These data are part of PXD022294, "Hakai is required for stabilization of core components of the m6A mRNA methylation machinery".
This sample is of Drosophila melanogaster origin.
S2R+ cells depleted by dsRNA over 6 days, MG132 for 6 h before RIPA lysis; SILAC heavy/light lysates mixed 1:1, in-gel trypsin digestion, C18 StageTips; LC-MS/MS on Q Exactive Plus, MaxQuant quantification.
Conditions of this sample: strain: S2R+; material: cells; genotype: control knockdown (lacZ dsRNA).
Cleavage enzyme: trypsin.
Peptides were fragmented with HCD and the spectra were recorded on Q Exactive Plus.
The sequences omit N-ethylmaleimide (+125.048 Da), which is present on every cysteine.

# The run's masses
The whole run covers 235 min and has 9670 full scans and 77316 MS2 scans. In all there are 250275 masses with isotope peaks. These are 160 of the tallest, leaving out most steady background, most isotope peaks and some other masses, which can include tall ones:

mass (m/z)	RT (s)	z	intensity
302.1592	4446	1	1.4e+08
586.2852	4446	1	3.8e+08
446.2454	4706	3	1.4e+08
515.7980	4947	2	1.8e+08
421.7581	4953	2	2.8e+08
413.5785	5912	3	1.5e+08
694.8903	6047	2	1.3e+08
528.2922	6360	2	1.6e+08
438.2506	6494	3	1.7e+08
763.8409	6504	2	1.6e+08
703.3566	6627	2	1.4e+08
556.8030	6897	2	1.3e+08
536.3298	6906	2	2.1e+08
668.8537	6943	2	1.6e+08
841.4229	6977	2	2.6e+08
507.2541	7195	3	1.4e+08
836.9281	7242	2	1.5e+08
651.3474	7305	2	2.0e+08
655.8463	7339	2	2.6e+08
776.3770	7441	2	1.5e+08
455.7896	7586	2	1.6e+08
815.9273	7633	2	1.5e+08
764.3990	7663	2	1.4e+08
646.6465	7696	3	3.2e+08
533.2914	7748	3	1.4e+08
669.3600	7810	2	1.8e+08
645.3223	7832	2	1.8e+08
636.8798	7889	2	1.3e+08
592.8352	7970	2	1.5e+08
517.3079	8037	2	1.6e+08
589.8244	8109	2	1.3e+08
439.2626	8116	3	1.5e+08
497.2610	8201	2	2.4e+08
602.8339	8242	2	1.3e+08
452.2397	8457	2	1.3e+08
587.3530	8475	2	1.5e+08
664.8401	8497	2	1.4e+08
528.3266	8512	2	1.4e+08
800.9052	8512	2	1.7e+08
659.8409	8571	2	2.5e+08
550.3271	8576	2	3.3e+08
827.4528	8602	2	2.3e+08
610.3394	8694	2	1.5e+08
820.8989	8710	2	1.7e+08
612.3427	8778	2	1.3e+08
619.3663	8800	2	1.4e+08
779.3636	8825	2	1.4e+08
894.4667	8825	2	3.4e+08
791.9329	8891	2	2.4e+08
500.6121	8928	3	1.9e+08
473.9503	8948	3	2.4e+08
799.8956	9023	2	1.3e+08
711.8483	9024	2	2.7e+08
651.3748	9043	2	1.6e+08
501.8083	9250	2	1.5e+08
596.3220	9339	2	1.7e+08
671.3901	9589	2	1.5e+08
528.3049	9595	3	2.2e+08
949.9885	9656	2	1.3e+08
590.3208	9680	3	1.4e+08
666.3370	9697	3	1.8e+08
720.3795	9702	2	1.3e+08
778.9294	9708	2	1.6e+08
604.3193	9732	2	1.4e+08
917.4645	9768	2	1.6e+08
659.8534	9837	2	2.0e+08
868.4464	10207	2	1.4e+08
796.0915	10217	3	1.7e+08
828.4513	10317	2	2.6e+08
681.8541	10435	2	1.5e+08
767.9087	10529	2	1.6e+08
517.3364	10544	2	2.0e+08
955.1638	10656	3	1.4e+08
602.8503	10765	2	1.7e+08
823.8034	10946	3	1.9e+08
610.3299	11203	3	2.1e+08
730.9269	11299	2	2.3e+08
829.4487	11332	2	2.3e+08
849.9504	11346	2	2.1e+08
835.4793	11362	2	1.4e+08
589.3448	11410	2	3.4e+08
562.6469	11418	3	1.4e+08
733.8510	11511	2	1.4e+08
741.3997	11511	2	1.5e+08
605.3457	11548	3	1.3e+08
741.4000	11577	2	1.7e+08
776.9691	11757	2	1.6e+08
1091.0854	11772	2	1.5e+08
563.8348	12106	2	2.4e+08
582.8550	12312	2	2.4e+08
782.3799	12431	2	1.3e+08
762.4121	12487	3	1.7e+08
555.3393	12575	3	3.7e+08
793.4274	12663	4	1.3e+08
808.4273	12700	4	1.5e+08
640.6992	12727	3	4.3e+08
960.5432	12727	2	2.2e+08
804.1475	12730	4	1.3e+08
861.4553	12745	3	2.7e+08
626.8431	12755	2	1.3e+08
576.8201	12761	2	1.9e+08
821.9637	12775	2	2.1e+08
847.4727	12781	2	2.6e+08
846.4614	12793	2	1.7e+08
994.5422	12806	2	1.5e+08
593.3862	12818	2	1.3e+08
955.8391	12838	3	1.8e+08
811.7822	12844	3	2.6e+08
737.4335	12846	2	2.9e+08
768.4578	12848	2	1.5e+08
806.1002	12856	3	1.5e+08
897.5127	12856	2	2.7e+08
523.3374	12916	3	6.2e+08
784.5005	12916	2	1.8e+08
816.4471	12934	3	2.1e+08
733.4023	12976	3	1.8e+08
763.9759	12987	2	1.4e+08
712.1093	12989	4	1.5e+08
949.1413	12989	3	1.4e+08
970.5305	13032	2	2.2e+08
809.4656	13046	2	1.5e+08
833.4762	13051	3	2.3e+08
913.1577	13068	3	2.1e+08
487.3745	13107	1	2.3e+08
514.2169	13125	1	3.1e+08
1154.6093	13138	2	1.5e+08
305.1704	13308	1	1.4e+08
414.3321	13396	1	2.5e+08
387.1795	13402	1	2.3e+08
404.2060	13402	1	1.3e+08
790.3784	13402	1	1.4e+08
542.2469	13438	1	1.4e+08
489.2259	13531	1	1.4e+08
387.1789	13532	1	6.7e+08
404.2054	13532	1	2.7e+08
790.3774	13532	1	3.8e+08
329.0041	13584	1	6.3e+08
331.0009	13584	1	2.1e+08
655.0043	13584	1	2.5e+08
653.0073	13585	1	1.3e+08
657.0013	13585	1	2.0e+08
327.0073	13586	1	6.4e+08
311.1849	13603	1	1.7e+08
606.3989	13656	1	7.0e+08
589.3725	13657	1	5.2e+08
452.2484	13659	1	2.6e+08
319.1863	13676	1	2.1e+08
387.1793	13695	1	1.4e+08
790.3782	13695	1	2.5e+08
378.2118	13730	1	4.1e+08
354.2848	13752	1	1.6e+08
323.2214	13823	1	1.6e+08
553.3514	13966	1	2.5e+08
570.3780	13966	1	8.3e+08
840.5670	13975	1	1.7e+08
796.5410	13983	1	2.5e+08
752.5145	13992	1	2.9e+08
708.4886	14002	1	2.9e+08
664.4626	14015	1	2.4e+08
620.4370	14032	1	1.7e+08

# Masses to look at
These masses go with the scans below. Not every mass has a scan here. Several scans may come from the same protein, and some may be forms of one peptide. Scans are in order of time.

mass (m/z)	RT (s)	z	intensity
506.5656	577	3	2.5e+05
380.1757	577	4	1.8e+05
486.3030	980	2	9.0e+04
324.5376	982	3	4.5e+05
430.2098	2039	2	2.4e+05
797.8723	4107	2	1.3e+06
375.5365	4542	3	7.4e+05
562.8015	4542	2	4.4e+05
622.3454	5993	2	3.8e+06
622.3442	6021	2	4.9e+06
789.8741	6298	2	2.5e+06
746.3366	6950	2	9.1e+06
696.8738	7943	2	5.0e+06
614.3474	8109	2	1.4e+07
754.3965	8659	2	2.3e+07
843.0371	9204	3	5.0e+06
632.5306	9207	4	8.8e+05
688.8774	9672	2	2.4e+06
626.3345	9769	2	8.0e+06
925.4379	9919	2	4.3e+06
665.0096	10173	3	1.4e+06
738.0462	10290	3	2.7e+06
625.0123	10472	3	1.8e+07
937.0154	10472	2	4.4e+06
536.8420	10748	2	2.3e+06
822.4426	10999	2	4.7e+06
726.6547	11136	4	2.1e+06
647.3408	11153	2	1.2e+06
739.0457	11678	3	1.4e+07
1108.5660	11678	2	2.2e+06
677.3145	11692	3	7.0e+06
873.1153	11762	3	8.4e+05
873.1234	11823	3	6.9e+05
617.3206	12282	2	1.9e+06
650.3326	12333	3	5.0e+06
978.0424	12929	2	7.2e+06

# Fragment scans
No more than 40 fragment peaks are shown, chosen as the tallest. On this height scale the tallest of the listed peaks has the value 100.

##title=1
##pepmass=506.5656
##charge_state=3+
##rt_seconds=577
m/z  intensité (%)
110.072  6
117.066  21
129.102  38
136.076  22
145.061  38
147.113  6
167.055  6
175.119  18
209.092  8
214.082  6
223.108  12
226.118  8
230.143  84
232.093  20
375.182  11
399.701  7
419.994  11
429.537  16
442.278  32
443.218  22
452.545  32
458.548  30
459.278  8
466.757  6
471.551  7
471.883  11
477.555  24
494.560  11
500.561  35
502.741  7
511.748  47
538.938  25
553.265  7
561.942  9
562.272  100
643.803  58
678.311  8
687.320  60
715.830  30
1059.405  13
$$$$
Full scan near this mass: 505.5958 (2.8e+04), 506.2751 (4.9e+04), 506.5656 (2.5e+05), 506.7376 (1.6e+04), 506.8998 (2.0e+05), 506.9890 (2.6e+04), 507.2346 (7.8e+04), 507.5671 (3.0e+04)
Annotation:
ion	m/z
y1 +R	175.119
y3 +QR	459.278
y3^2	230.143
y6^2 +HSD	399.701
y7^2 +S	443.218
y8^2 +H	511.748
y9^2 +T	562.272
y10^2 +Y	643.803
y10^3	429.537
y11^2 +S	687.320
y11^3	458.548
y12^2 +G	715.830
y12^3	477.555
b2 +SG	145.061
b3 +S	232.093
b10	1059.405
y8-H2O^2	502.741
y9-H2O^2	553.265
y11-H2O^2	678.311
b3-H2O	214.082
a2	117.066
precursor-H2O^3	500.561
imm. H	110.072
imm. Y	136.076
Putative peptide: SGSYTHSHSDQRR (confidence 99%)

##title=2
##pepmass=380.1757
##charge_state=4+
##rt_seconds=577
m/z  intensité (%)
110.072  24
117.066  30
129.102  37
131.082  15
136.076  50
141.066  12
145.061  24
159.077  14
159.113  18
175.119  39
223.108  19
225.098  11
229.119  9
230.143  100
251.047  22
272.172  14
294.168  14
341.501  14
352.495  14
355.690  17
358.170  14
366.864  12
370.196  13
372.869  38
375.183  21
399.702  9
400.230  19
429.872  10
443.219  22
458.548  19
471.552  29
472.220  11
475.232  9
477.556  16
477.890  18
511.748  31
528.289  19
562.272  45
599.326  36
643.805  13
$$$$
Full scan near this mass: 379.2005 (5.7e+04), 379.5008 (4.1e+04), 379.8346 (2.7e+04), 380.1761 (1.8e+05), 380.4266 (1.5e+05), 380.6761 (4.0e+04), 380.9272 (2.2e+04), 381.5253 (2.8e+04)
Same neutral mass as scan 1, in a different charge state and at about the same time. The peaks in common include that scan's y3^2, y6^2, y7^2, y8^2, y9^2, y10^2, y11^3 and y12^3.
Annotation:
ion	m/z
y1 +R	175.119
y3^2 +QR	230.143
y6^2 +HSD	399.702
y7^2 +S	443.219
y8^2 +H	511.748
y8^3	341.501
y9^2 +T	562.272
y9^3	375.183
y10^2 +Y	643.805
y11^3 +S	458.548
y12^3 +G	477.556
b2 +SG	145.061
a2	117.066
HS internal	225.098
imm. H	110.072
imm. Y	136.076
y12^3+i	477.890
Putative peptide: SGSYTHSHSDQRR (confidence 99%)

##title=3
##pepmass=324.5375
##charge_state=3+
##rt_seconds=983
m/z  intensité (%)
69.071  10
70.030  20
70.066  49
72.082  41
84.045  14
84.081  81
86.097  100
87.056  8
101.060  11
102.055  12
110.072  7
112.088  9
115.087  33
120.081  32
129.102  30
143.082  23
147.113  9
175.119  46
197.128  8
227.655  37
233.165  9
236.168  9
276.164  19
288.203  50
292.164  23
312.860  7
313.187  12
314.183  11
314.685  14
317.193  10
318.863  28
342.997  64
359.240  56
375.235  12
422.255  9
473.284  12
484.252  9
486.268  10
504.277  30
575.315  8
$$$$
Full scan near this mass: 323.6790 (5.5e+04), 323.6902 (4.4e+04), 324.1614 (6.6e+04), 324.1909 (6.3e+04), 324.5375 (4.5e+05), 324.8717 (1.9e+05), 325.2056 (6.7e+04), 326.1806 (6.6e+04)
Annotation:
ion	m/z
y1 +R	175.119
y2 +I	288.203
y3 +A	359.240
y4 +N	473.284
y7^2 +KEI	422.255
b2^2 +KK	129.102
precursor-NH3^3	318.863
imm. E-H2O	84.045
imm. K-NH3	84.081
imm. L/I	86.097
imm. N	87.056
imm. E	102.055
imm. R-NH3	112.088
Putative peptide: KKEINAIR (confidence 95%)

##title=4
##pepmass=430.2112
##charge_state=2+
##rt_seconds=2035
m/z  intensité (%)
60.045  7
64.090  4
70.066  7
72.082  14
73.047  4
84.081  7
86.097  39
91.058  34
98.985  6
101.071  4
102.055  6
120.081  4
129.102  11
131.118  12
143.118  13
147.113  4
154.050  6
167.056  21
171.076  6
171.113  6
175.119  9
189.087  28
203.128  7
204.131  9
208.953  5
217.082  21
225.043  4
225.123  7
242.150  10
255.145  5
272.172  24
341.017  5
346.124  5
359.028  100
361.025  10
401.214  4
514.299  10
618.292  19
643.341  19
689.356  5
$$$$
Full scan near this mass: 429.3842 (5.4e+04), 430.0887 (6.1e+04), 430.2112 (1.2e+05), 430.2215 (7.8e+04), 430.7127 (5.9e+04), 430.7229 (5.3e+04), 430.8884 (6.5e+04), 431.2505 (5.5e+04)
Annotation:
ion	m/z
y1 +R	175.119
y2 +P	272.172
y3 +E	401.214
y4 +L	514.299
y5 +E	643.341
b2 +SE	217.082
b3 +E	346.124
y2-NH3	255.145
a1	60.045
a2	189.087
imm. P	70.066
imm. L/I	86.097
imm. E	102.055
Putative peptide: SEELEPR (confidence 99%)

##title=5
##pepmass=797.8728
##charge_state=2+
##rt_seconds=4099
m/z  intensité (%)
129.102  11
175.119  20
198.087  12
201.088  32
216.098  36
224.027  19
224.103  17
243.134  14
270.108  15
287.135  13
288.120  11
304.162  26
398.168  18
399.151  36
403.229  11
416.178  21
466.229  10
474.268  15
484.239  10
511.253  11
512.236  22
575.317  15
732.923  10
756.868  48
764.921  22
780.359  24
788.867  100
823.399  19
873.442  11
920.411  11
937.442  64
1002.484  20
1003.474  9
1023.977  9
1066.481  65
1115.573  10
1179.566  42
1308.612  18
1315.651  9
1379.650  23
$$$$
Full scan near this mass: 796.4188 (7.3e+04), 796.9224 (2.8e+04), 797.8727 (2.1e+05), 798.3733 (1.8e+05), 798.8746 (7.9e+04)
Annotation:
ion	m/z
y1 +R	175.119
y2 +E	304.162
y3 +V	403.229
y4 +A	474.268
y5 +T	575.317
y7 +TM(+15.99)	823.399
y8 +N	937.442
y9 +E	1066.481
y10 +L	1179.566
y11 +E	1308.612
y12 +A	1379.650
b2 +QS	216.098
b3 +A	287.135
b4 +E	416.178
y8-CH4SO	873.442
y8-NH3	920.411
y9-CH4SO	1002.484
y10-CH4SO	1115.573
y12-CH4SO	1315.651
b2-H2O	198.087
b3-NH3	270.108
b4-H2O	398.168
b4-NH3	399.151
b5-H2O	511.253
b5-NH3	512.236
precursor-H2O^2	788.867
AE internal	201.088
EL internal	243.134
SAE internal	288.120
Putative peptide: QSAELENTM(+15.99)TAVER (confidence 99%)

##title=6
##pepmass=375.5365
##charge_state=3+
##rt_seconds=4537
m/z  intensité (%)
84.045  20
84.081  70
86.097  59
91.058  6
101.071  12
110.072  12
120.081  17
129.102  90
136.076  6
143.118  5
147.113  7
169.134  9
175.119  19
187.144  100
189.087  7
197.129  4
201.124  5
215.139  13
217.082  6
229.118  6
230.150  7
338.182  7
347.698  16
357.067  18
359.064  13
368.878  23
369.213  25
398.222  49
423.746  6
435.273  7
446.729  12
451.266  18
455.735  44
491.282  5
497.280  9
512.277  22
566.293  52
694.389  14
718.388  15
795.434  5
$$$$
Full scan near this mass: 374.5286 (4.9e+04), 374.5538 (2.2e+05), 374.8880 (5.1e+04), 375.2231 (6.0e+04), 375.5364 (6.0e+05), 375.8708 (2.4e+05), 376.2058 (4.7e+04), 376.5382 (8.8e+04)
Annotation:
ion	m/z
y1 +R	175.119
y2 +Y	338.182
y3 +L	451.266
y4 +D	566.293
y5 +K	694.389
y5^2	347.698
y6 +T	795.434
y6^2	398.222
y7^2 +D	455.735
y8^2 +L	512.277
b2 +TL	215.139
y7-H2O^2	446.729
b2-H2O	197.129
a2	187.144
DT-CO internal	189.087
LD-CO internal	201.124
DT internal	217.082
LD internal	229.118
TK internal	230.150
imm. K-NH3	84.081
imm. L/I	86.097
imm. Y	136.076
Putative peptide: TLDTKDLYR (confidence 99%)

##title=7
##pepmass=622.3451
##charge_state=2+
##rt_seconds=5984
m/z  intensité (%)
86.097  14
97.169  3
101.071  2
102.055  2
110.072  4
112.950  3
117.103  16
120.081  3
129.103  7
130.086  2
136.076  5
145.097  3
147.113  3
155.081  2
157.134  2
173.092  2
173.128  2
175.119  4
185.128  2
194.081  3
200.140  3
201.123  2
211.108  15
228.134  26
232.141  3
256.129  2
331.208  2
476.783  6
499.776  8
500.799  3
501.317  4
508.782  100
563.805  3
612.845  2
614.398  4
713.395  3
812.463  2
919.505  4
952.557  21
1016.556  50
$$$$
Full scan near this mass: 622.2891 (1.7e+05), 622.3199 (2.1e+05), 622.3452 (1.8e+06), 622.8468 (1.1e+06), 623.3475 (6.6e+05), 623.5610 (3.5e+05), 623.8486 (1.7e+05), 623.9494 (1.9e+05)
Annotation:
ion	m/z
y1 +R	175.119
y2 +G	232.141
y3 +V	331.208
y5 +GI	501.317
y6 +L	614.398
y9 +GTM(+15.99)	919.505
y10 +P	1016.556
y10^2	508.782
b2 +VQ	228.134
y10-CH4SO	952.557
y10-CH4SO^2	476.783
y10-H2O^2	499.776
y11-H2O^2	563.805
b2-NH3	211.108
a2	200.140
PG internal	155.081
PGT internal	256.129
imm. L/I	86.097
imm. Q	101.071
Putative peptide: VQPGTM(+15.99)LGIVGR (confidence 99%)

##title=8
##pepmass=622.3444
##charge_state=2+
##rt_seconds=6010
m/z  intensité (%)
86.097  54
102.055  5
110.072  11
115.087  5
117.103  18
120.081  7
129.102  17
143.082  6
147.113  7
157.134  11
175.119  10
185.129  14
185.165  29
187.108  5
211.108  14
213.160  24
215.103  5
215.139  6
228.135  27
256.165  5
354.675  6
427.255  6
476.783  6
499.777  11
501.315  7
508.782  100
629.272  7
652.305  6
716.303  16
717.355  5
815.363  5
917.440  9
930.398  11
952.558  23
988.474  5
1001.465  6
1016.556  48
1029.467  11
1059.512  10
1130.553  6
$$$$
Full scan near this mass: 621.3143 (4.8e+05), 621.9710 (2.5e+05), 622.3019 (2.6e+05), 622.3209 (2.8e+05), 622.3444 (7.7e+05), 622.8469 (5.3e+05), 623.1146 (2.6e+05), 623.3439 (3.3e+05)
The same precursor as scan 7 and at about the same time. The peaks in common include that scan's b2, y1, y5, y10 and y10^2.
Annotation:
ion	m/z
y1 +R	175.119
y5	501.315
y10	1016.556
y10^2	508.782
b2 +VQ	228.135
y10-CH4SO	952.558
y10-CH4SO^2	476.783
y10-H2O^2	499.777
b2-NH3	211.108
IV-CO internal	185.165
IV internal	213.160
imm. L/I	86.097
Putative peptide: VQPGTM(+15.99)LGIVGR (confidence 90%)

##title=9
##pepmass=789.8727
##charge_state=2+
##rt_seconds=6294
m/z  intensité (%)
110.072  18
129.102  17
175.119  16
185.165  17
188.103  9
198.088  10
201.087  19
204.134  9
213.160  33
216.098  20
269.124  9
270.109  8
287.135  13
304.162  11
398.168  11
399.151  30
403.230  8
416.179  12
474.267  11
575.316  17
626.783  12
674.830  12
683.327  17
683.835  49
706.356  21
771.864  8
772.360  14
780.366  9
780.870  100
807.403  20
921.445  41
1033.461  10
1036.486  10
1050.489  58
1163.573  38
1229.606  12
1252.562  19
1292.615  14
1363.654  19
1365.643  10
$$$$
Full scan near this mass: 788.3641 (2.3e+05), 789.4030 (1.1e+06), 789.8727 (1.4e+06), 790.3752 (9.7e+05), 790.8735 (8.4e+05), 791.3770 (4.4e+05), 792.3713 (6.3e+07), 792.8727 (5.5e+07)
Relative to scan 5, this peptide measures about 16.00 Da lighter. Recurring here: scan 5's b2, b3, b4, y1, y2, y3, y4 and y5. Shifted by that mass: scan 5's y7 to 807.403, y8 to 921.445, y9 to 1050.489, y10 to 1163.573, y11 to 1292.615.
Annotation:
ion	m/z
y1 +R	175.119
y2 +E	304.162
y3 +V	403.230
y4 +A	474.267
y5 +T	575.316
y6 +M	706.356
y7 +T	807.403
y8 +N	921.445
y9 +E	1050.489
y10 +L	1163.573
y11 +E	1292.615
y12 +A	1363.654
b2 +QS	216.098
b3 +A	287.135
b4 +E	416.179
y9-NH3	1033.461
b2-H2O	198.088
b3-H2O	269.124
b3-NH3	270.109
b4-H2O	398.168
b4-NH3	399.151
a2	188.103
precursor-H2O^2	780.870
AE internal	201.087
Putative peptide: QSAELENTMTAVER (confidence 99%)

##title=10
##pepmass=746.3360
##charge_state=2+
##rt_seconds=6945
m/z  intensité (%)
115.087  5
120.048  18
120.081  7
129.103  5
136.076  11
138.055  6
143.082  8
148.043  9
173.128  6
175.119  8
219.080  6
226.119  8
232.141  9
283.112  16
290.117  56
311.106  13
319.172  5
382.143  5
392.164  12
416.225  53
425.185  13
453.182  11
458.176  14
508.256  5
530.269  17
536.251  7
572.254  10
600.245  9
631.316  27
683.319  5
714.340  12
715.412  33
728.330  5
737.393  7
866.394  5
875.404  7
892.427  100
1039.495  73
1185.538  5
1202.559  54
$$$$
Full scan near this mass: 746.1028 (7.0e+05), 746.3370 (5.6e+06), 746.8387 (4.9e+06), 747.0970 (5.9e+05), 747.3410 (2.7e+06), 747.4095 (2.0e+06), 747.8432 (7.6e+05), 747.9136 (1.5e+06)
Annotation:
ion	m/z
y1 +R	175.119
y2 +G	232.141
y3 +S	319.172
y4 +P	416.225
y5 +N	530.269
y6 +T	631.316
y8 +FN	892.427
y9 +F	1039.495
y10 +Y	1202.559
b2 +AA	143.082
b3 +M(+15.99)	290.117
b4 +Y	453.182
b5 +F	600.245
y7-NH3	728.330
y8-NH3	875.404
y10-NH3	1185.538
b3-CH4SO	226.119
b5-CH4SO	536.251
b6-CH4SO	683.319
a2	115.087
a4	425.185
a5	572.254
precursor-CH4SO^2	714.340
AM(+15.99) internal	219.080
M(+15.99)Y-CO internal	283.112
M(+15.99)Y internal	311.106
AM(+15.99)Y internal	382.143
M(+15.99)YF internal	458.176
imm. F	120.081
imm. Y	136.076
Putative peptide: AAM(+15.99)YFFNTNPSGR (confidence 99%)

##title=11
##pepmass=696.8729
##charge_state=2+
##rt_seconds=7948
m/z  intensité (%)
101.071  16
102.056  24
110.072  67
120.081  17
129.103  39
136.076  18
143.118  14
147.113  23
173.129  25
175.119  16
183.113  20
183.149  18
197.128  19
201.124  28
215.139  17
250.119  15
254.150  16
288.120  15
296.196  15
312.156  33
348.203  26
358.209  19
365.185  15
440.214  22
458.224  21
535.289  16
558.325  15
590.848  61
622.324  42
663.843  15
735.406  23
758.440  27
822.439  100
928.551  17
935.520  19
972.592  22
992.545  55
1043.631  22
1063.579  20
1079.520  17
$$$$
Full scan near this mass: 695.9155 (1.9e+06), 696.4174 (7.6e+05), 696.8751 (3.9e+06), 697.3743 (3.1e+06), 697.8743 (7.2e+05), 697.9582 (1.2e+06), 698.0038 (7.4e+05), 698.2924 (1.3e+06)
Annotation:
ion	m/z
y1 +K	147.113
y3 +M(+15.99)A	365.185
y5 +GL	535.289
y6 +S	622.324
y7 +I	735.406
y8 +S	822.439
y9 +I	935.520
y10 +G	992.545
y11 +A	1063.579
b2 +LS	201.124
b5 +EAG	458.224
y1-H2O	129.103
y6-CH4SO	558.325
y8-CH4SO	758.440
y10-CH4SO	928.551
b2-H2O	183.113
b3-H2O	312.156
b5-H2O	440.214
a2	173.129
SEA internal	288.120
imm. E	102.056
Putative peptide: LSEAGISISGLM(+15.99)AK (confidence 99%)

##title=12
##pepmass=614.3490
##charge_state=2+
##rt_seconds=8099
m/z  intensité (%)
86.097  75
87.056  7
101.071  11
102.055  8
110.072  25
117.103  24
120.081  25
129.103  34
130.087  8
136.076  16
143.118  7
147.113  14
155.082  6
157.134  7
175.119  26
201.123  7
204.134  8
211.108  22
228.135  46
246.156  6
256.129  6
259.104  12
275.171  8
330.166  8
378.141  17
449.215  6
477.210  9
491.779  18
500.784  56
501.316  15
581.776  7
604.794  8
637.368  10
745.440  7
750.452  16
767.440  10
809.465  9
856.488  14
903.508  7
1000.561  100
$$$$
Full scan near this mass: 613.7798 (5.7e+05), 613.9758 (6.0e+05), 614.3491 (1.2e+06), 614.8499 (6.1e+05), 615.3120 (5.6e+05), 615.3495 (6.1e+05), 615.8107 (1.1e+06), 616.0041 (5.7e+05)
Relative to scan 8, this peptide measures about 15.99 Da lighter. The peaks in common include scan 8's b2, y1 and y5. Moved by the same mass, divided by the ion's charge: that scan's y10 to 1000.561, y10^2 to 500.784.
Annotation:
ion	m/z
y1 +R	175.119
y5	501.316
y7 +ML	745.440
y9 +GT	903.508
y10 +P	1000.561
y10^2	500.784
b2 +VQ	228.135
y10-H2O^2	491.779
b2-NH3	211.108
PG internal	155.082
PGT internal	256.129
imm. L/I	86.097
imm. Q	101.071
Putative peptide: VQPGTMLGIVGR (confidence 90%)

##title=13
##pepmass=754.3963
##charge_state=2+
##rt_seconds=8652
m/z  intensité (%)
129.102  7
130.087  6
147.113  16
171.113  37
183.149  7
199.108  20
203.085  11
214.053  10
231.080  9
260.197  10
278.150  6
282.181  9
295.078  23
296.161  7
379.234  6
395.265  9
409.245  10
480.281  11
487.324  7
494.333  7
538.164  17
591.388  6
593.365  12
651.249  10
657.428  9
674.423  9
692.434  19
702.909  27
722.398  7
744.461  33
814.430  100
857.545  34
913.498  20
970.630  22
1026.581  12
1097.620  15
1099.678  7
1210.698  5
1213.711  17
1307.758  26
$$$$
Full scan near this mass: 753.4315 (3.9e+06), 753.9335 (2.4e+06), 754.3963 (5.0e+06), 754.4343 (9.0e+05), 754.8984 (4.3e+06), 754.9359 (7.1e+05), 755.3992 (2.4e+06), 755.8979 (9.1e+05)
Annotation:
ion	m/z
y1 +K	147.113
y2 +I	260.197
y4 +QV	487.324
y6 +GI	657.428
y7 +S	744.461
y8 +I	857.545
y9 +I	970.630
y10 +E	1099.678
y11 +N	1213.711
b2 +M(+15.99)M(+15.99)	295.078
b4 +NE	538.164
b5 +I	651.249
y1-H2O	129.102
y1-NH3	130.087
b2-CH4SO	231.080
precursor-CH4SO^2	722.398
Putative peptide: M(+15.99)M(+15.99)NEIISGIQVIK (confidence 99%)
Likely co-fragmented peptide: TPPLALVPPEASSVK [z=2] - b2 199.108, b3 296.161, b4 409.245, b5 480.281, b6 593.365, b7 692.434, y8 814.430, y9 913.498, y10 1026.581, y11 1097.620, y12 1210.698, y13 1307.758

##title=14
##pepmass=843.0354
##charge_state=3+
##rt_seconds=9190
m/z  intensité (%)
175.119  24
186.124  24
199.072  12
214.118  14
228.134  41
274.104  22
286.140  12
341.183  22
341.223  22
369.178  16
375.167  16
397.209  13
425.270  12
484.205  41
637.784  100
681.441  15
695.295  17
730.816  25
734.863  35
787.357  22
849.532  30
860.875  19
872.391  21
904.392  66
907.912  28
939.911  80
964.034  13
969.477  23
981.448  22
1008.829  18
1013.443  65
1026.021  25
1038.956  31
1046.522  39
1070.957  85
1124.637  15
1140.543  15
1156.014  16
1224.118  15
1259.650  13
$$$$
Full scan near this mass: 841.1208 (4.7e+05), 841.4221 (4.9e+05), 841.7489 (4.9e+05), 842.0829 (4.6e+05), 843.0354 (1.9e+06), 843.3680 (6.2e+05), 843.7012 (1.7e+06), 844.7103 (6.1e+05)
Annotation:
ion	m/z
y1 +R	175.119
y10^2	637.784
y11^2 +D	695.295
y12^2 +A	730.816
y13^2 +L	787.357
y14^2 +M(+15.99)	860.875
y15^2 +S	904.392
y16^2 +A	939.911
y17^2 +F	1013.443
y18^2 +D	1070.957
y20^2 +GL	1156.014
b3 +ESG	274.104
y15-CH4SO^2	872.391
y16-CH4SO^2	907.912
y17-CH4SO^2	981.448
y18-CH4SO^2	1038.956
b2-H2O	199.072
b4-H2O	369.178
b5-H2O	484.205
GLD internal	286.140
LADP internal	397.209
Putative peptide: ESGLDFASM(+15.99)LADPERDEQSEER (confidence 99%)

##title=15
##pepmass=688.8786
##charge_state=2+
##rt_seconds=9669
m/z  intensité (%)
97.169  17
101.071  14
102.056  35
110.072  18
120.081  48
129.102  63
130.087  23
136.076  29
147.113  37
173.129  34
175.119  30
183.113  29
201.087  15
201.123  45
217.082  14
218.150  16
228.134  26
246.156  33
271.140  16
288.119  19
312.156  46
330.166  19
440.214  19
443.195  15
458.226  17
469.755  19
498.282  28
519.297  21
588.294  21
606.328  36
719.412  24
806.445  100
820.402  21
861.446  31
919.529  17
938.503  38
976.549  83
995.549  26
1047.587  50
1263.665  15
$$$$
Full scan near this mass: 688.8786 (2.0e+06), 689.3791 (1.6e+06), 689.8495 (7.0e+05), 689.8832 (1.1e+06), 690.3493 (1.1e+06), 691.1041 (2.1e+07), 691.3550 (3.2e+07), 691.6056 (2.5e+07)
Relative to scan 11, the neutral mass is about 15.99 Da lighter. Recurring here: that scan's b2, b5 and y1. Moved by the same mass: scan 11's y5 to 519.297, y6 to 606.328, y7 to 719.412, y8 to 806.445, y9 to 919.529.
Annotation:
ion	m/z
y1 +K	147.113
y2 +A	218.150
y5 +GLM	519.297
y6 +S	606.328
y7 +I	719.412
y8 +S	806.445
y9 +I	919.529
y10 +G	976.549
y11 +A	1047.587
y13 +SE	1263.665
b2 +LS	201.123
b3 +E	330.166
b5 +AG	458.226
y1-H2O	129.102
y1-NH3	130.087
b2-H2O	183.113
b3-H2O	312.156
b5-H2O	440.214
a2	173.129
EA internal	201.087
SE internal	217.082
SEA internal	288.119
imm. E	102.056
Putative peptide: LSEAGISISGLMAK (confidence 99%)

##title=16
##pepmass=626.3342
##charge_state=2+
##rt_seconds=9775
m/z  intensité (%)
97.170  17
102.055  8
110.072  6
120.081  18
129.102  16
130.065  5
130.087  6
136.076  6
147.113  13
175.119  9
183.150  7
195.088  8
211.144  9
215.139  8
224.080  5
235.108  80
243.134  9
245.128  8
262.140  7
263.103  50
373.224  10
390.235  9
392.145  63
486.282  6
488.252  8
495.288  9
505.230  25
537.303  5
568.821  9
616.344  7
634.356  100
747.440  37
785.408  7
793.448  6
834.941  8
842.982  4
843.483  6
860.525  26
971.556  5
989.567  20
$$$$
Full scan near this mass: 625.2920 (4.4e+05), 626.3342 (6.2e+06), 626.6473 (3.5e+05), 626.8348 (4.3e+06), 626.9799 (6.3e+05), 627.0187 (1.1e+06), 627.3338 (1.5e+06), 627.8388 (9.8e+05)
Annotation:
ion	m/z
y1 +K	147.113
y2 +D	262.140
y3 +K	390.235
y4 +F	537.303
y5 +P	634.356
y6 +L	747.440
y7 +L	860.525
y8 +E	989.567
y8^2	495.288
y9^2 +F	568.821
b2 +DF	263.103
b3 +E	392.145
b4 +L	505.230
y1-H2O	129.102
y1-NH3	130.087
y5-H2O	616.344
y8-H2O	971.556
y8-H2O^2	486.282
a2	235.108
LP-CO internal	183.150
LP internal	211.144
EL-CO internal	215.139
EL internal	243.134
PF internal	245.128
PFK internal	373.224
PFKD internal	488.252
imm. E	102.055
imm. F	120.081
Putative peptide: DFELLPFKDK (confidence 99%)

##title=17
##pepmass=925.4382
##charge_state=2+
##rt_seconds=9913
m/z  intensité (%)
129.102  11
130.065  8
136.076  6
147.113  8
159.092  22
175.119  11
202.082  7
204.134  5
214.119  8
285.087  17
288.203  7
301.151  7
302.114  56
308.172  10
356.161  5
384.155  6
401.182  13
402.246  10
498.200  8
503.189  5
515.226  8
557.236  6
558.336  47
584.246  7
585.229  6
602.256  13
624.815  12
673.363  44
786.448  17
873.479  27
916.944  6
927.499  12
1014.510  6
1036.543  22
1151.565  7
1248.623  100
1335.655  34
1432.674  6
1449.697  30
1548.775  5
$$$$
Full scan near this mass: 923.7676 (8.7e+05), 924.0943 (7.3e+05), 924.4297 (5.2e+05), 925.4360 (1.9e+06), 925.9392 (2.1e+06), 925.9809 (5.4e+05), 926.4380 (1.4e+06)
Annotation:
ion	m/z
y1 +R	175.119
y2 +L	288.203
y3 +N	402.246
y5 +GV	558.336
y6 +N(+0.98)	673.363
y7 +L	786.448
y8 +S	873.479
y9 +Y	1036.543
y10 +D	1151.565
y11 +P	1248.623
y11^2	624.815
y12 +S	1335.655
y13 +N	1449.697
y14 +V	1548.775
b2 +WD	302.114
b3 +V	401.182
b4 +N	515.226
b5 +S	602.256
y13-NH3	1432.674
b4-NH3	498.200
b5-H2O	584.246
b5-NH3	585.229
NS internal	202.082
VN internal	214.119
VNS internal	301.151
imm. Y	136.076
imm. W	159.092
Putative peptide: WDVNSPDYSLN(+0.98)GVNLR (confidence 99%)

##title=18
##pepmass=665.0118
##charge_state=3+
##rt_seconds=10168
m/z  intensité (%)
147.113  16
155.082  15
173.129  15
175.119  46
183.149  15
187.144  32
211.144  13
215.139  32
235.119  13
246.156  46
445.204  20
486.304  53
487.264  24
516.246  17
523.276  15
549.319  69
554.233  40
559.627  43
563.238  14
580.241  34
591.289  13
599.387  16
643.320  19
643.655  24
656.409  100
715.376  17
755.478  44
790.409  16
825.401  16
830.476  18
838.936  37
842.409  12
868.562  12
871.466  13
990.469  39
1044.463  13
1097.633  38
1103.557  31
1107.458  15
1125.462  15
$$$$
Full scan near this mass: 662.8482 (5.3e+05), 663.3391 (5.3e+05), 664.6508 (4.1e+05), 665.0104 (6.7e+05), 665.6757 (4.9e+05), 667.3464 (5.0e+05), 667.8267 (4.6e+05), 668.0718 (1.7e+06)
Annotation:
ion	m/z
y1 +R	175.119
y4 +PTI	486.304
y5 +L	599.387
y6 +G	656.409
y7 +V	755.478
y8 +L	868.562
b10	1125.462
b10^2	563.238
b10-H2O	1107.458
b10-H2O^2	554.233
Putative peptide: SPM(+15.99)YSHFSATLVGLPTIR (confidence 90%)

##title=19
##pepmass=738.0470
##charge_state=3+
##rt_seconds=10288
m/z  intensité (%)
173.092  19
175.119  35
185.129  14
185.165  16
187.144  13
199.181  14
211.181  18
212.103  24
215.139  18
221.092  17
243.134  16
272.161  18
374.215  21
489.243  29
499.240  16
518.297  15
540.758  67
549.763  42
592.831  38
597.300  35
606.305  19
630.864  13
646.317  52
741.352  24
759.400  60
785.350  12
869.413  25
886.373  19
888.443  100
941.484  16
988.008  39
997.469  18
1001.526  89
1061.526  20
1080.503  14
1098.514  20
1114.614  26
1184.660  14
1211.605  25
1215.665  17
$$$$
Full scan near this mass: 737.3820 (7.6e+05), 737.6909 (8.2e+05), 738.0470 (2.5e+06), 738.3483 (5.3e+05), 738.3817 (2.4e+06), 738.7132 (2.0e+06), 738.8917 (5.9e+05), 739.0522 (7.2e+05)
Annotation:
ion	m/z
y1 +R	175.119
y9	941.484
b9	1061.526
Putative peptide: RADVYLLDDPLSAVDTHVGR (confidence 60%); alternatively another sequence or form (confidence 40%)

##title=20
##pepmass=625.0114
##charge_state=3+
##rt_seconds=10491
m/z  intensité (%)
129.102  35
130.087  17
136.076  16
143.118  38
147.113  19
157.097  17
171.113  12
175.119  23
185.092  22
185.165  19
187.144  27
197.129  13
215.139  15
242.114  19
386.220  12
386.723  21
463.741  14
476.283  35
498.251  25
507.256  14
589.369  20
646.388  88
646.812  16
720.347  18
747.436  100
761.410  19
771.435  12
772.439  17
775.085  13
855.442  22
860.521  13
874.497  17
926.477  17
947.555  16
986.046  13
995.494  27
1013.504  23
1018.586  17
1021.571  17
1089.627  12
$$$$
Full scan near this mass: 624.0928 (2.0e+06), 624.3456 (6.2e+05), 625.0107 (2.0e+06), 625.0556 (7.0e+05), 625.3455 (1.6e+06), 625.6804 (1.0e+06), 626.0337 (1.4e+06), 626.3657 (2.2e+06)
Annotation:
ion	m/z
y1 +R	175.119
y4 +STI	476.283
y5 +L	589.369
y6 +G	646.388
y7 +T	747.436
y8 +L	860.521
y9 +S	947.555
y10 +A	1018.586
y11 +A	1089.627
b2 +SP	185.092
b8	855.442
b9 +A	926.477
b9^2	463.741
b10 +S	1013.504
b10^2	507.256
b10-H2O	995.494
b10-H2O^2	498.251
a2	157.097
GL-CO internal	143.118
GL internal	171.113
LT-CO internal	187.144
PV internal	197.129
LT internal	215.139
imm. Y	136.076
Putative peptide: SPVYSHLAASLTGLSTIR (confidence 99%)

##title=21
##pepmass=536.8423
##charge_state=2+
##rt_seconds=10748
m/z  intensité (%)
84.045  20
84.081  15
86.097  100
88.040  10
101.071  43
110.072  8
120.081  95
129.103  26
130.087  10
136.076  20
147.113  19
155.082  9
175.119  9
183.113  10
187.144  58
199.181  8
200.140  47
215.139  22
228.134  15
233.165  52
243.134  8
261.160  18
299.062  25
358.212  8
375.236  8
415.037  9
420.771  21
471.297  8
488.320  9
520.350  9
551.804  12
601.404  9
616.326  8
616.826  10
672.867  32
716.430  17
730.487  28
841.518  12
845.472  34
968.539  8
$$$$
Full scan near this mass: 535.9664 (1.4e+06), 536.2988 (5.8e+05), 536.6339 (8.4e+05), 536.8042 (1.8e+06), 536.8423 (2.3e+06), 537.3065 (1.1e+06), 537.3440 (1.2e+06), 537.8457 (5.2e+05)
Annotation:
ion	m/z
y1 +K	147.113
y4 +FLL	520.350
y6 +PI	730.487
b2 +TL	215.139
y1-H2O	129.103
y1-NH3	130.087
y7-NH3	841.518
a2	187.144
PIF internal	358.212
PIFL internal	471.297
imm. Q-NH3	84.045
imm. K-NH3	84.081
imm. L/I	86.097
imm. Q	101.071
imm. F	120.081
Putative peptide: TLQPIFLLK (confidence 99%)
Likely co-fragmented peptide: NLEDLLSIR [z=2] - y1 175.119, b2 228.134, y3 375.236, y4 488.320, y5 601.404, y6 716.430, y7 845.472

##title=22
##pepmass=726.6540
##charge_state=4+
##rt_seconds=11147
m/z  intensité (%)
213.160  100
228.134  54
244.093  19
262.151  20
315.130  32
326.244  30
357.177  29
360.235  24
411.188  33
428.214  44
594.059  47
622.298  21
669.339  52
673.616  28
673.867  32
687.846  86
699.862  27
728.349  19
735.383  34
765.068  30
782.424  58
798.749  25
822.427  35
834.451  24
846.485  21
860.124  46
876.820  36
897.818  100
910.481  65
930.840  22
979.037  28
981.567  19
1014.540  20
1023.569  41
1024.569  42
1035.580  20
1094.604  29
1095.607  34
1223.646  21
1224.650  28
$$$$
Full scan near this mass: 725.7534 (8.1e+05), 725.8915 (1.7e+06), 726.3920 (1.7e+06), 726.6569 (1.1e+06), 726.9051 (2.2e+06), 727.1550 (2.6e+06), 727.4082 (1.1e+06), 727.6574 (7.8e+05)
Annotation:
ion	m/z
y3 +KGR	360.235
y5 +M(+15.99)D	622.298
y6 +I	735.383
y7 +V	834.451
y12^2	699.862
y17^2	1014.540
y19^3 +HQ	765.068
y20^3 +T	798.749
y21^3 +A	822.427
y22^3 +L	860.124
y23^3 +I	897.818
y23^4	673.616
y24^3 +V	930.840
b2 +IV	213.160
b3 +I	326.244
b17^2	979.037
b18^2 +I	1035.580
DQ internal	244.093
ADQ internal	315.130
DQI internal	357.177
ADQI internal	428.214
y23^4+i	673.867
Putative peptide: IVILATHQLQFLQHADQIVIM(+15.99)DKGR (confidence 99%)

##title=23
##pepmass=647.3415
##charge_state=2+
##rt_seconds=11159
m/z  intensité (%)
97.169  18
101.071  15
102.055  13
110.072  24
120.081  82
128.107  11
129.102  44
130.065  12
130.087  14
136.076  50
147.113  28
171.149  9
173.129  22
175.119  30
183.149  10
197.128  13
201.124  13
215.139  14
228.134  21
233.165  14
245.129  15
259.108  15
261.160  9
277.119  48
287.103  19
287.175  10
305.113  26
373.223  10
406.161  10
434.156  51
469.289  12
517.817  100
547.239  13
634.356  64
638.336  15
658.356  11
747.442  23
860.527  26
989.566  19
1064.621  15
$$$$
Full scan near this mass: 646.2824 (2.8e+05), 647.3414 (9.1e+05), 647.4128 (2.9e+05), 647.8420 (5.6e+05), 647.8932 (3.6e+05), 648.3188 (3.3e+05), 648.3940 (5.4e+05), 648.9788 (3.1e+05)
Against scan 16, the neutral mass is about 42.01 Da heavier. Shared peaks include that scan's y1, y5, y6, y7 and y8. Moved by the same mass: scan 16's b2 to 305.113, b3 to 434.156, b4 to 547.239.
Annotation:
ion	m/z
y1 +K	147.113
y5	634.356
y6 +L	747.442
y7 +L	860.527
y8 +E	989.566
b2 +(+42.01)-DF	305.113
b3 +E	434.156
b4 +L	547.239
y1-H2O	129.102
y1-NH3	130.087
b2-H2O	287.103
a2	277.119
a3	406.161
precursor-H2O^2	638.336
PF internal	245.129
PFK internal	373.223
imm. E	102.055
imm. F	120.081
Putative peptide: (+42.01)-DFELLPFKDK (confidence 65%); alternatively another sequence or form (confidence 35%)

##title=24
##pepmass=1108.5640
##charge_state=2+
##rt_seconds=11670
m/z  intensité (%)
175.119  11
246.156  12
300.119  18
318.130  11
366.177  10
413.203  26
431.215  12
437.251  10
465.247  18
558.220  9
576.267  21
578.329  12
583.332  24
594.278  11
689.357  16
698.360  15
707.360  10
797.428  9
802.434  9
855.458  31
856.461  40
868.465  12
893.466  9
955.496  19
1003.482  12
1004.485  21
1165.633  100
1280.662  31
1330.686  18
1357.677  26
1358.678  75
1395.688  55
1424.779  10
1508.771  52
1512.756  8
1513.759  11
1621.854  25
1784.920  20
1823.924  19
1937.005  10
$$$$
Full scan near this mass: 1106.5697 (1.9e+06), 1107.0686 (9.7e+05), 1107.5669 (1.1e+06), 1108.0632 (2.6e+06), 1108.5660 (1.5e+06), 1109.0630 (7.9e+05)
Annotation:
ion	m/z
y1 +R	175.119
y2 +A	246.156
y5 +THV	583.332
y6 +D	698.360
y7 +V	797.428
y8 +A	868.465
y9 +S	955.496
y11 +PL	1165.633
y12 +D	1280.662
y13 +D	1395.688
y14 +L	1508.771
y15 +L	1621.854
y16 +Y	1784.920
b3 +ETS	318.130
b4 +I	431.215
b5 +Y	594.278
b6 +L	707.360
b3-H2O	300.119
b4-H2O	413.203
b5-H2O	576.267
b6-H2O	689.357
b7-H2O	802.434
Putative peptide: ETSIYLLDDPLSAVDTHVAR selected as M+1 (confidence 99%)

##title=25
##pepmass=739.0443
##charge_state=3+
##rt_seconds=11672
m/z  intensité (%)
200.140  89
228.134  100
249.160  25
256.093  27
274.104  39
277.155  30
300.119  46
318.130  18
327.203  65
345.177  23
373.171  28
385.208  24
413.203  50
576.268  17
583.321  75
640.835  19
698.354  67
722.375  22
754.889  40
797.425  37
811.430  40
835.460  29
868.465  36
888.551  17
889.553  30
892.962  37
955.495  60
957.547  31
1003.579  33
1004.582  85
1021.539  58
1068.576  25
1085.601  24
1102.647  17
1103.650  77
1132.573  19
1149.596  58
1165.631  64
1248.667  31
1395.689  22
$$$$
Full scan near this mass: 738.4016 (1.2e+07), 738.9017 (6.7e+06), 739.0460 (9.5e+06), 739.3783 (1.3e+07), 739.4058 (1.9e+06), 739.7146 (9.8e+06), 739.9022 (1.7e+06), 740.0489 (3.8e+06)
Annotation:
ion	m/z
y6	698.354
y7 +V	797.425
y8 +A	868.465
y9 +S	955.495
y10 +L	1068.576
y11 +P	1165.631
y12^2 +D	640.835
y13 +D	1395.689
y14^2 +L	754.889
y15^2 +L	811.430
y16^2 +Y	892.962
b3 +ETS	318.130
b3-H2O	300.119
b4-H2O	413.203
b5-H2O	576.268
SAVD internal	373.171
Putative peptide: ETSIYLLDDPLSAVDTHVAR (confidence 99%)

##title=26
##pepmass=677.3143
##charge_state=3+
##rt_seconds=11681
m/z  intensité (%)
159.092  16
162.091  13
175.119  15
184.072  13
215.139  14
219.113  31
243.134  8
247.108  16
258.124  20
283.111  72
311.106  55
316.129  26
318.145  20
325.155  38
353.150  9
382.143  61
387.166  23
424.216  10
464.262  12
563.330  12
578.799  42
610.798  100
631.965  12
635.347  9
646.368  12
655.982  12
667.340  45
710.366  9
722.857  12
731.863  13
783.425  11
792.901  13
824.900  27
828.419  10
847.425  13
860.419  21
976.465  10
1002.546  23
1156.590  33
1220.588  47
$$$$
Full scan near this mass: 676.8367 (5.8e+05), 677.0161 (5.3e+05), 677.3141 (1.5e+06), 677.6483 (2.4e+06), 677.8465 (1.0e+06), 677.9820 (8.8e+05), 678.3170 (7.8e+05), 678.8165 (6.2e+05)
Annotation:
ion	m/z
y1 +R	175.119
y4 +AFA	464.262
y5 +V	563.330
y6 +M(+15.99)	710.366
y7 +H	847.425
y7^2	424.216
y8 +E	976.465
y10 +PF	1220.588
y10^2	610.798
y11^2 +L	667.340
y12^2 +E	731.863
y13^2 +W	824.900
y14^2 +A	860.419
b2 +M(+15.99)Y	311.106
b3 +A	382.143
y6-CH4SO	646.368
y7-CH4SO	783.425
y10-CH4SO	1156.590
y10-CH4SO^2	578.799
y12-H2O^2	722.857
y13-CH4SO^2	792.901
y14-CH4SO^2	828.419
b2-CH4SO	247.108
b3-CH4SO	318.145
a2	283.111
precursor-CH4SO^3	655.982
EL-CO internal	215.139
AF internal	219.113
EL internal	243.134
AW internal	258.124
WE internal	316.129
AWE internal	387.166
imm. W	159.092
Putative peptide: M(+15.99)YAWELPFEHM(+15.99)VAFAR (confidence 99%)

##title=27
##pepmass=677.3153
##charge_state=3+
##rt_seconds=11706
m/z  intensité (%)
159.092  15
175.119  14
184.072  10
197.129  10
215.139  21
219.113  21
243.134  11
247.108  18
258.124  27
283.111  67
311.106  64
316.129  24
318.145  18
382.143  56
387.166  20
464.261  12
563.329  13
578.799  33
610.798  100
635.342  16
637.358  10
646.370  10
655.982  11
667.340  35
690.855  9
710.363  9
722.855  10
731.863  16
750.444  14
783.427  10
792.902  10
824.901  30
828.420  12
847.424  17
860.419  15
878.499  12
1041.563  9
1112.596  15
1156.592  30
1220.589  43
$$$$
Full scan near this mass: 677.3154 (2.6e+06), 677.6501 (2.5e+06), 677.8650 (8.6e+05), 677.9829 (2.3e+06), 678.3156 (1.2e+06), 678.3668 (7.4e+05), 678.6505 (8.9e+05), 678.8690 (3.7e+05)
Same precursor as scan 26 and at about the same time. Recurring here: that scan's y6, y7, y10, y10^2, y11^2, y12^2, y13^2 and y14^2.
Annotation:
ion	m/z
y1 +R	175.119
y4 +AFA	464.261
y5 +V	563.329
y6 +M(+15.99)	710.363
y7 +H	847.424
y10 +PFE	1220.589
y10^2	610.798
y11^2 +L	667.340
y12^2 +E	731.863
y13^2 +W	824.901
y14^2 +A	860.419
b2 +M(+15.99)Y	311.106
b3 +A	382.143
y6-CH4SO	646.370
y7-CH4SO	783.427
y10-CH4SO	1156.592
y10-CH4SO^2	578.799
y11-CH4SO^2	635.342
y12-H2O^2	722.855
y13-CH4SO^2	792.902
y14-CH4SO^2	828.420
b2-CH4SO	247.108
b3-CH4SO	318.145
a2	283.111
precursor-CH4SO^3	655.982
EL-CO internal	215.139
AF internal	219.113
EL internal	243.134
AW internal	258.124
WE internal	316.129
AWE internal	387.166
imm. W	159.092
Putative peptide: M(+15.99)YAWELPFEHM(+15.99)VAFAR (confidence 99%)

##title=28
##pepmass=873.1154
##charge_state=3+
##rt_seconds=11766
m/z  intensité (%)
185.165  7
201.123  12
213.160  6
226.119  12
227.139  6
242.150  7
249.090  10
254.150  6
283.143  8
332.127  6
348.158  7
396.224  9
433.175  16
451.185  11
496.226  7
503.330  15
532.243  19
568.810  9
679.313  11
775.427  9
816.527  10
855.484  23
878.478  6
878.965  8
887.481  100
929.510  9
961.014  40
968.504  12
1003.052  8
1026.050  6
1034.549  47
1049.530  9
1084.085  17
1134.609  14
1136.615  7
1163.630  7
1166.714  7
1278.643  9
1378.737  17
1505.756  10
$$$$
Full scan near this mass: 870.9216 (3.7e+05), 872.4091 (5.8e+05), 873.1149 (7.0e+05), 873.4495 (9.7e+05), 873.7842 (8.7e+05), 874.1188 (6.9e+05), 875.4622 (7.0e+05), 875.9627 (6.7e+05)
Annotation:
ion	m/z
y4	503.330
y7 +TLV	816.527
y12	1378.737
y16^2	887.481
y17^2 +F	961.014
y18^2 +F	1034.549
y19^2 +V	1084.085
y20^2 +T	1134.609
b4	451.185
y16-CH4SO^2	855.484
y16-H2O^2	878.478
y16-NH3^2	878.965
b3-H2O	332.127
b4-H2O	433.175
b5-H2O	532.243
b6-H2O	679.313
LV-CO internal	185.165
TV internal	201.123
LV internal	213.160
PQ internal	226.119
TM(+15.99) internal	249.090
M(+15.99)TV internal	348.158
PQGI internal	396.224
Putative peptide: TTM(+15.99)TVFFPQGISQM(+15.99)AETLVSIKR (confidence 90%)

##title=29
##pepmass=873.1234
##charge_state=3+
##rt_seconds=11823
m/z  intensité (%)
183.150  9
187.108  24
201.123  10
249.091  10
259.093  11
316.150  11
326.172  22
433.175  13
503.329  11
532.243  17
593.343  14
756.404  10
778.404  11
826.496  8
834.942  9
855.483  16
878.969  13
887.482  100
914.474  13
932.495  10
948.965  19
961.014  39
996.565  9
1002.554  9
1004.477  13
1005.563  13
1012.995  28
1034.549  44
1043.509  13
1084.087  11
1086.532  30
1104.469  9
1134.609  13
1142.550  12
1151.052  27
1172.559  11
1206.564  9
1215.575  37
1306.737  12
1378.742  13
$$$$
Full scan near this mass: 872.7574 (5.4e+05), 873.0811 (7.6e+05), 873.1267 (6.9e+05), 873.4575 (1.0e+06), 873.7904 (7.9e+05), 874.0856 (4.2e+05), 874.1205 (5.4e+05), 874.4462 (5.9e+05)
The same precursor as scan 28. Shared peaks include that scan's y4, y12, y16^2, y17^2, y18^2, y19^2 and y20^2.
Annotation:
ion	m/z
y4	503.329
y12	1378.742
y16^2	887.482
y17^2 +F	961.014
y18^2 +F	1034.549
y19^2 +V	1084.087
y20^2 +T	1134.609
y16-CH4SO^2	855.483
y16-NH3^2	878.969
y18-CH4SO^2	1002.554
b4-H2O	433.175
b5-H2O	532.243
Putative peptide: TTM(+15.99)TVFFPQGISQM(+15.99)AETLVSIKR (confidence 90%)

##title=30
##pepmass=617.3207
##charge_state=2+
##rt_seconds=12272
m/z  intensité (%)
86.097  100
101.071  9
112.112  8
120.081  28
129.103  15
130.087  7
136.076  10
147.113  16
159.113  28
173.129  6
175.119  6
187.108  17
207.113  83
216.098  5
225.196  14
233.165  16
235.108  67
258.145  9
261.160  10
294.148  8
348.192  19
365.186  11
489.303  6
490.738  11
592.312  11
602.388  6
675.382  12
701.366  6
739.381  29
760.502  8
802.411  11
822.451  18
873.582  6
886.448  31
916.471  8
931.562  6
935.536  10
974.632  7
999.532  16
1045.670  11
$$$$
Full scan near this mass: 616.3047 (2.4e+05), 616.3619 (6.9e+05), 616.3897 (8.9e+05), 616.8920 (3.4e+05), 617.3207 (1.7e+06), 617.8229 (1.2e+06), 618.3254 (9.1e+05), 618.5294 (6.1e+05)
Annotation:
ion	m/z
y1 +K	147.113
y2 +M(+15.99)	294.148
y3 +A	365.186
y5 +NL	592.312
y6 +F	739.381
y7 +F	886.448
y8 +L	999.532
b2 +SF	235.108
b3 +L	348.192
y1-H2O	129.103
y1-NH3	130.087
y6-CH4SO	675.382
y7-CH4SO	822.451
y8-CH4SO	935.536
a2	207.113
FL-CO internal	233.165
FL internal	261.160
imm. L/I	86.097
imm. F	120.081
Putative peptide: SFLFFNLAM(+15.99)K (confidence 99%)

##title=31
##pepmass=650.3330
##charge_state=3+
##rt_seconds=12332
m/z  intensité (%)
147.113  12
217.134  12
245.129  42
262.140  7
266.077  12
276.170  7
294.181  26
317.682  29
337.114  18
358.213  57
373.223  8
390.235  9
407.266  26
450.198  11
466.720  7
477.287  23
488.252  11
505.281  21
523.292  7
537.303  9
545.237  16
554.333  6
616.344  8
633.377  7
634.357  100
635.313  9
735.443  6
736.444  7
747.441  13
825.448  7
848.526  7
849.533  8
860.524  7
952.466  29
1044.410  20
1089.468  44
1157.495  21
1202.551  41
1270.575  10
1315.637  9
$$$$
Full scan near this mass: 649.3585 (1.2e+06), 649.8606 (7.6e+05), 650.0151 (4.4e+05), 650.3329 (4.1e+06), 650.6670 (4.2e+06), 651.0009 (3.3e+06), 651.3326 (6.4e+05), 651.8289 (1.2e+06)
Against scan 16, the neutral mass is about 697.32 Da heavier. The peaks in common include that scan's y1, y2, y3, y4, y5, y6 and y7. Shifted by that mass: scan 16's b3 to 1089.468 (b8 here), b4 to 1202.551 (b9 here).
Annotation:
ion	m/z
y1 +K	147.113
y2 +D	262.140
y3 +K	390.235
y4 +F	537.303
y5 +P	634.357
y5^2	317.682
y6 +L	747.441
y7 +L	860.524
y13^2	825.448
b8	1089.468
b8^2	545.237
b9 +L	1202.551
b10 +L	1315.637
y5-H2O	616.344
PF-CO internal	217.134
PF internal	245.129
FK internal	276.170
LPF internal	358.213
PFK internal	373.223
PFKD internal	488.252
Putative peptide: CALERDFELLPFKDK (confidence 99%)

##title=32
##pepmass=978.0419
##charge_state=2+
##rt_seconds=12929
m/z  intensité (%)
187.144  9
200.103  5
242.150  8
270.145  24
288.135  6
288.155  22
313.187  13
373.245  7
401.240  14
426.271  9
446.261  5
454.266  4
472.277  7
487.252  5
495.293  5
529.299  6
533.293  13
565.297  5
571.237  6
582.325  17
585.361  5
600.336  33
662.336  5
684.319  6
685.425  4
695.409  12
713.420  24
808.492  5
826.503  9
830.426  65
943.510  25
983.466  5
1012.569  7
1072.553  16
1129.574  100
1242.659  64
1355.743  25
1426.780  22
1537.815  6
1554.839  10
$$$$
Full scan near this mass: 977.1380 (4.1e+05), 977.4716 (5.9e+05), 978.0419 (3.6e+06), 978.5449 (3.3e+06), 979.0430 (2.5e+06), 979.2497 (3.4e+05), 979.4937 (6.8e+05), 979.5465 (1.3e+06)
Annotation:
ion	m/z
y4	446.261
y5 +S	533.293
y6 +E	662.336
y8 +PA	830.426
y9 +L	943.510
y10 +E	1072.553
y11 +G	1129.574
y12 +L	1242.659
y13 +I	1355.743
y14 +A	1426.780
y15 +Q	1554.839
b3 +SSL	288.155
b4 +I	401.240
b5 +Q	529.299
b6 +A	600.336
b7 +I	713.420
b8 +L	826.503
b10 +GE	1012.569
y15-NH3	1537.815
b3-H2O	270.145
b6-H2O	582.325
b7-H2O	695.409
b8-H2O	808.492
a4	373.245
a7	685.425
QA internal	200.103
IQ internal	242.150
IQA internal	313.187
LIQA internal	426.271
PAESGE internal	571.237
Putative peptide: SSLIQAILGELPAESGEIK (confidence 99%)

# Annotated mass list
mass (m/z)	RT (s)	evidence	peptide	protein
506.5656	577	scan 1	SGSYTHSHSDQRR	RE10805p (B3DN70)
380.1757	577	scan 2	SGSYTHSHSDQRR	RE10805p (B3DN70)
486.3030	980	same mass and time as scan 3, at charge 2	KKEINAIR	RE10805p (B3DN70)
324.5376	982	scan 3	KKEINAIR	RE10805p (B3DN70)
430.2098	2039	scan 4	SEELEPR	RE10805p (B3DN70)
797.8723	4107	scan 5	QSAELENTM(+15.99)TAVER	RE10805p (B3DN70)
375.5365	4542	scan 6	TLDTKDLYR	RE10805p (B3DN70)
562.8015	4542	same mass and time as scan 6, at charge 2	TLDTKDLYR	RE10805p (B3DN70)
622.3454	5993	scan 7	VQPGTM(+15.99)LGIVGR	RE10805p (B3DN70)
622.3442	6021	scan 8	VQPGTM(+15.99)LGIVGR	RE10805p (B3DN70)
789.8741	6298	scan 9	QSAELENTMTAVER	RE10805p (B3DN70)
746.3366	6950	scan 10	AAM(+15.99)YFFNTNPSGR	RE10805p (B3DN70)
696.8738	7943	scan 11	LSEAGISISGLM(+15.99)AK	RE10805p (B3DN70)
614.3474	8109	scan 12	VQPGTMLGIVGR	RE10805p (B3DN70)
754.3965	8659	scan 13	M(+15.99)M(+15.99)NEIISGIQVIK	RE10805p (B3DN70)
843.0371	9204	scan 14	ESGLDFASM(+15.99)LADPERDEQSEER	RE10805p (B3DN70)
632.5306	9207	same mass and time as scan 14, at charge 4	ESGLDFASM(+15.99)LADPERDEQSEER	RE10805p (B3DN70)
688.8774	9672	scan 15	LSEAGISISGLMAK	RE10805p (B3DN70)
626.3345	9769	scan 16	DFELLPFKDK	RE10805p (B3DN70)
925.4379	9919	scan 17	WDVNSPDYSLN(+0.98)GVNLR	RE10805p (B3DN70)
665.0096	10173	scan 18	SPM(+15.99)YSHFSATLVGLPTIR	a variant or close relative of RE10805p (B3DN70)
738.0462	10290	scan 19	RADVYLLDDPLSAVDTHVGR (uncertain)	a variant or close relative of RE10805p (B3DN70), if the peptide is right
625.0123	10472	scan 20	SPVYSHLAASLTGLSTIR	RE10805p (B3DN70)
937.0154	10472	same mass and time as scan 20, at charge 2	SPVYSHLAASLTGLSTIR	RE10805p (B3DN70)
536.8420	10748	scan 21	TLQPIFLLK	RE10805p (B3DN70)
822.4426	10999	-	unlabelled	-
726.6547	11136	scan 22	IVILATHQLQFLQHADQIVIM(+15.99)DKGR	RE10805p (B3DN70)
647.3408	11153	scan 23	(+42.01)-DFELLPFKDK (uncertain)	RE10805p (B3DN70), if the peptide is right
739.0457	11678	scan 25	ETSIYLLDDPLSAVDTHVAR	RE10805p (B3DN70)
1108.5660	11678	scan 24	ETSIYLLDDPLSAVDTHVAR selected as M+1	RE10805p (B3DN70)
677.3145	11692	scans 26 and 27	M(+15.99)YAWELPFEHM(+15.99)VAFAR	RE10805p (B3DN70)
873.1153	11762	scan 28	TTM(+15.99)TVFFPQGISQM(+15.99)AETLVSIKR	RE10805p (B3DN70)
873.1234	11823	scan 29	TTM(+15.99)TVFFPQGISQM(+15.99)AETLVSIKR	RE10805p (B3DN70)
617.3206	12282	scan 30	SFLFFNLAM(+15.99)K	RE10805p (B3DN70)
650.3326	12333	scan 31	CALERDFELLPFKDK	RE10805p (B3DN70)
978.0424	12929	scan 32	SSLIQAILGELPAESGEIK	RE10805p (B3DN70)

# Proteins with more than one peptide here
- Scans 1, 2, 3, 4, 5, 6, 7, 8, 9, 10, 11, 12, 13, 14, 15, 16, 17, 18, 20, 21, 22, 24, 25, 26, 27, 28, 29, 30, 31 and 32: 22 peptides of RE10805p (CG7627-RA, B3DN70) or of its close relatives. Scans 19 and 23 may belong here too.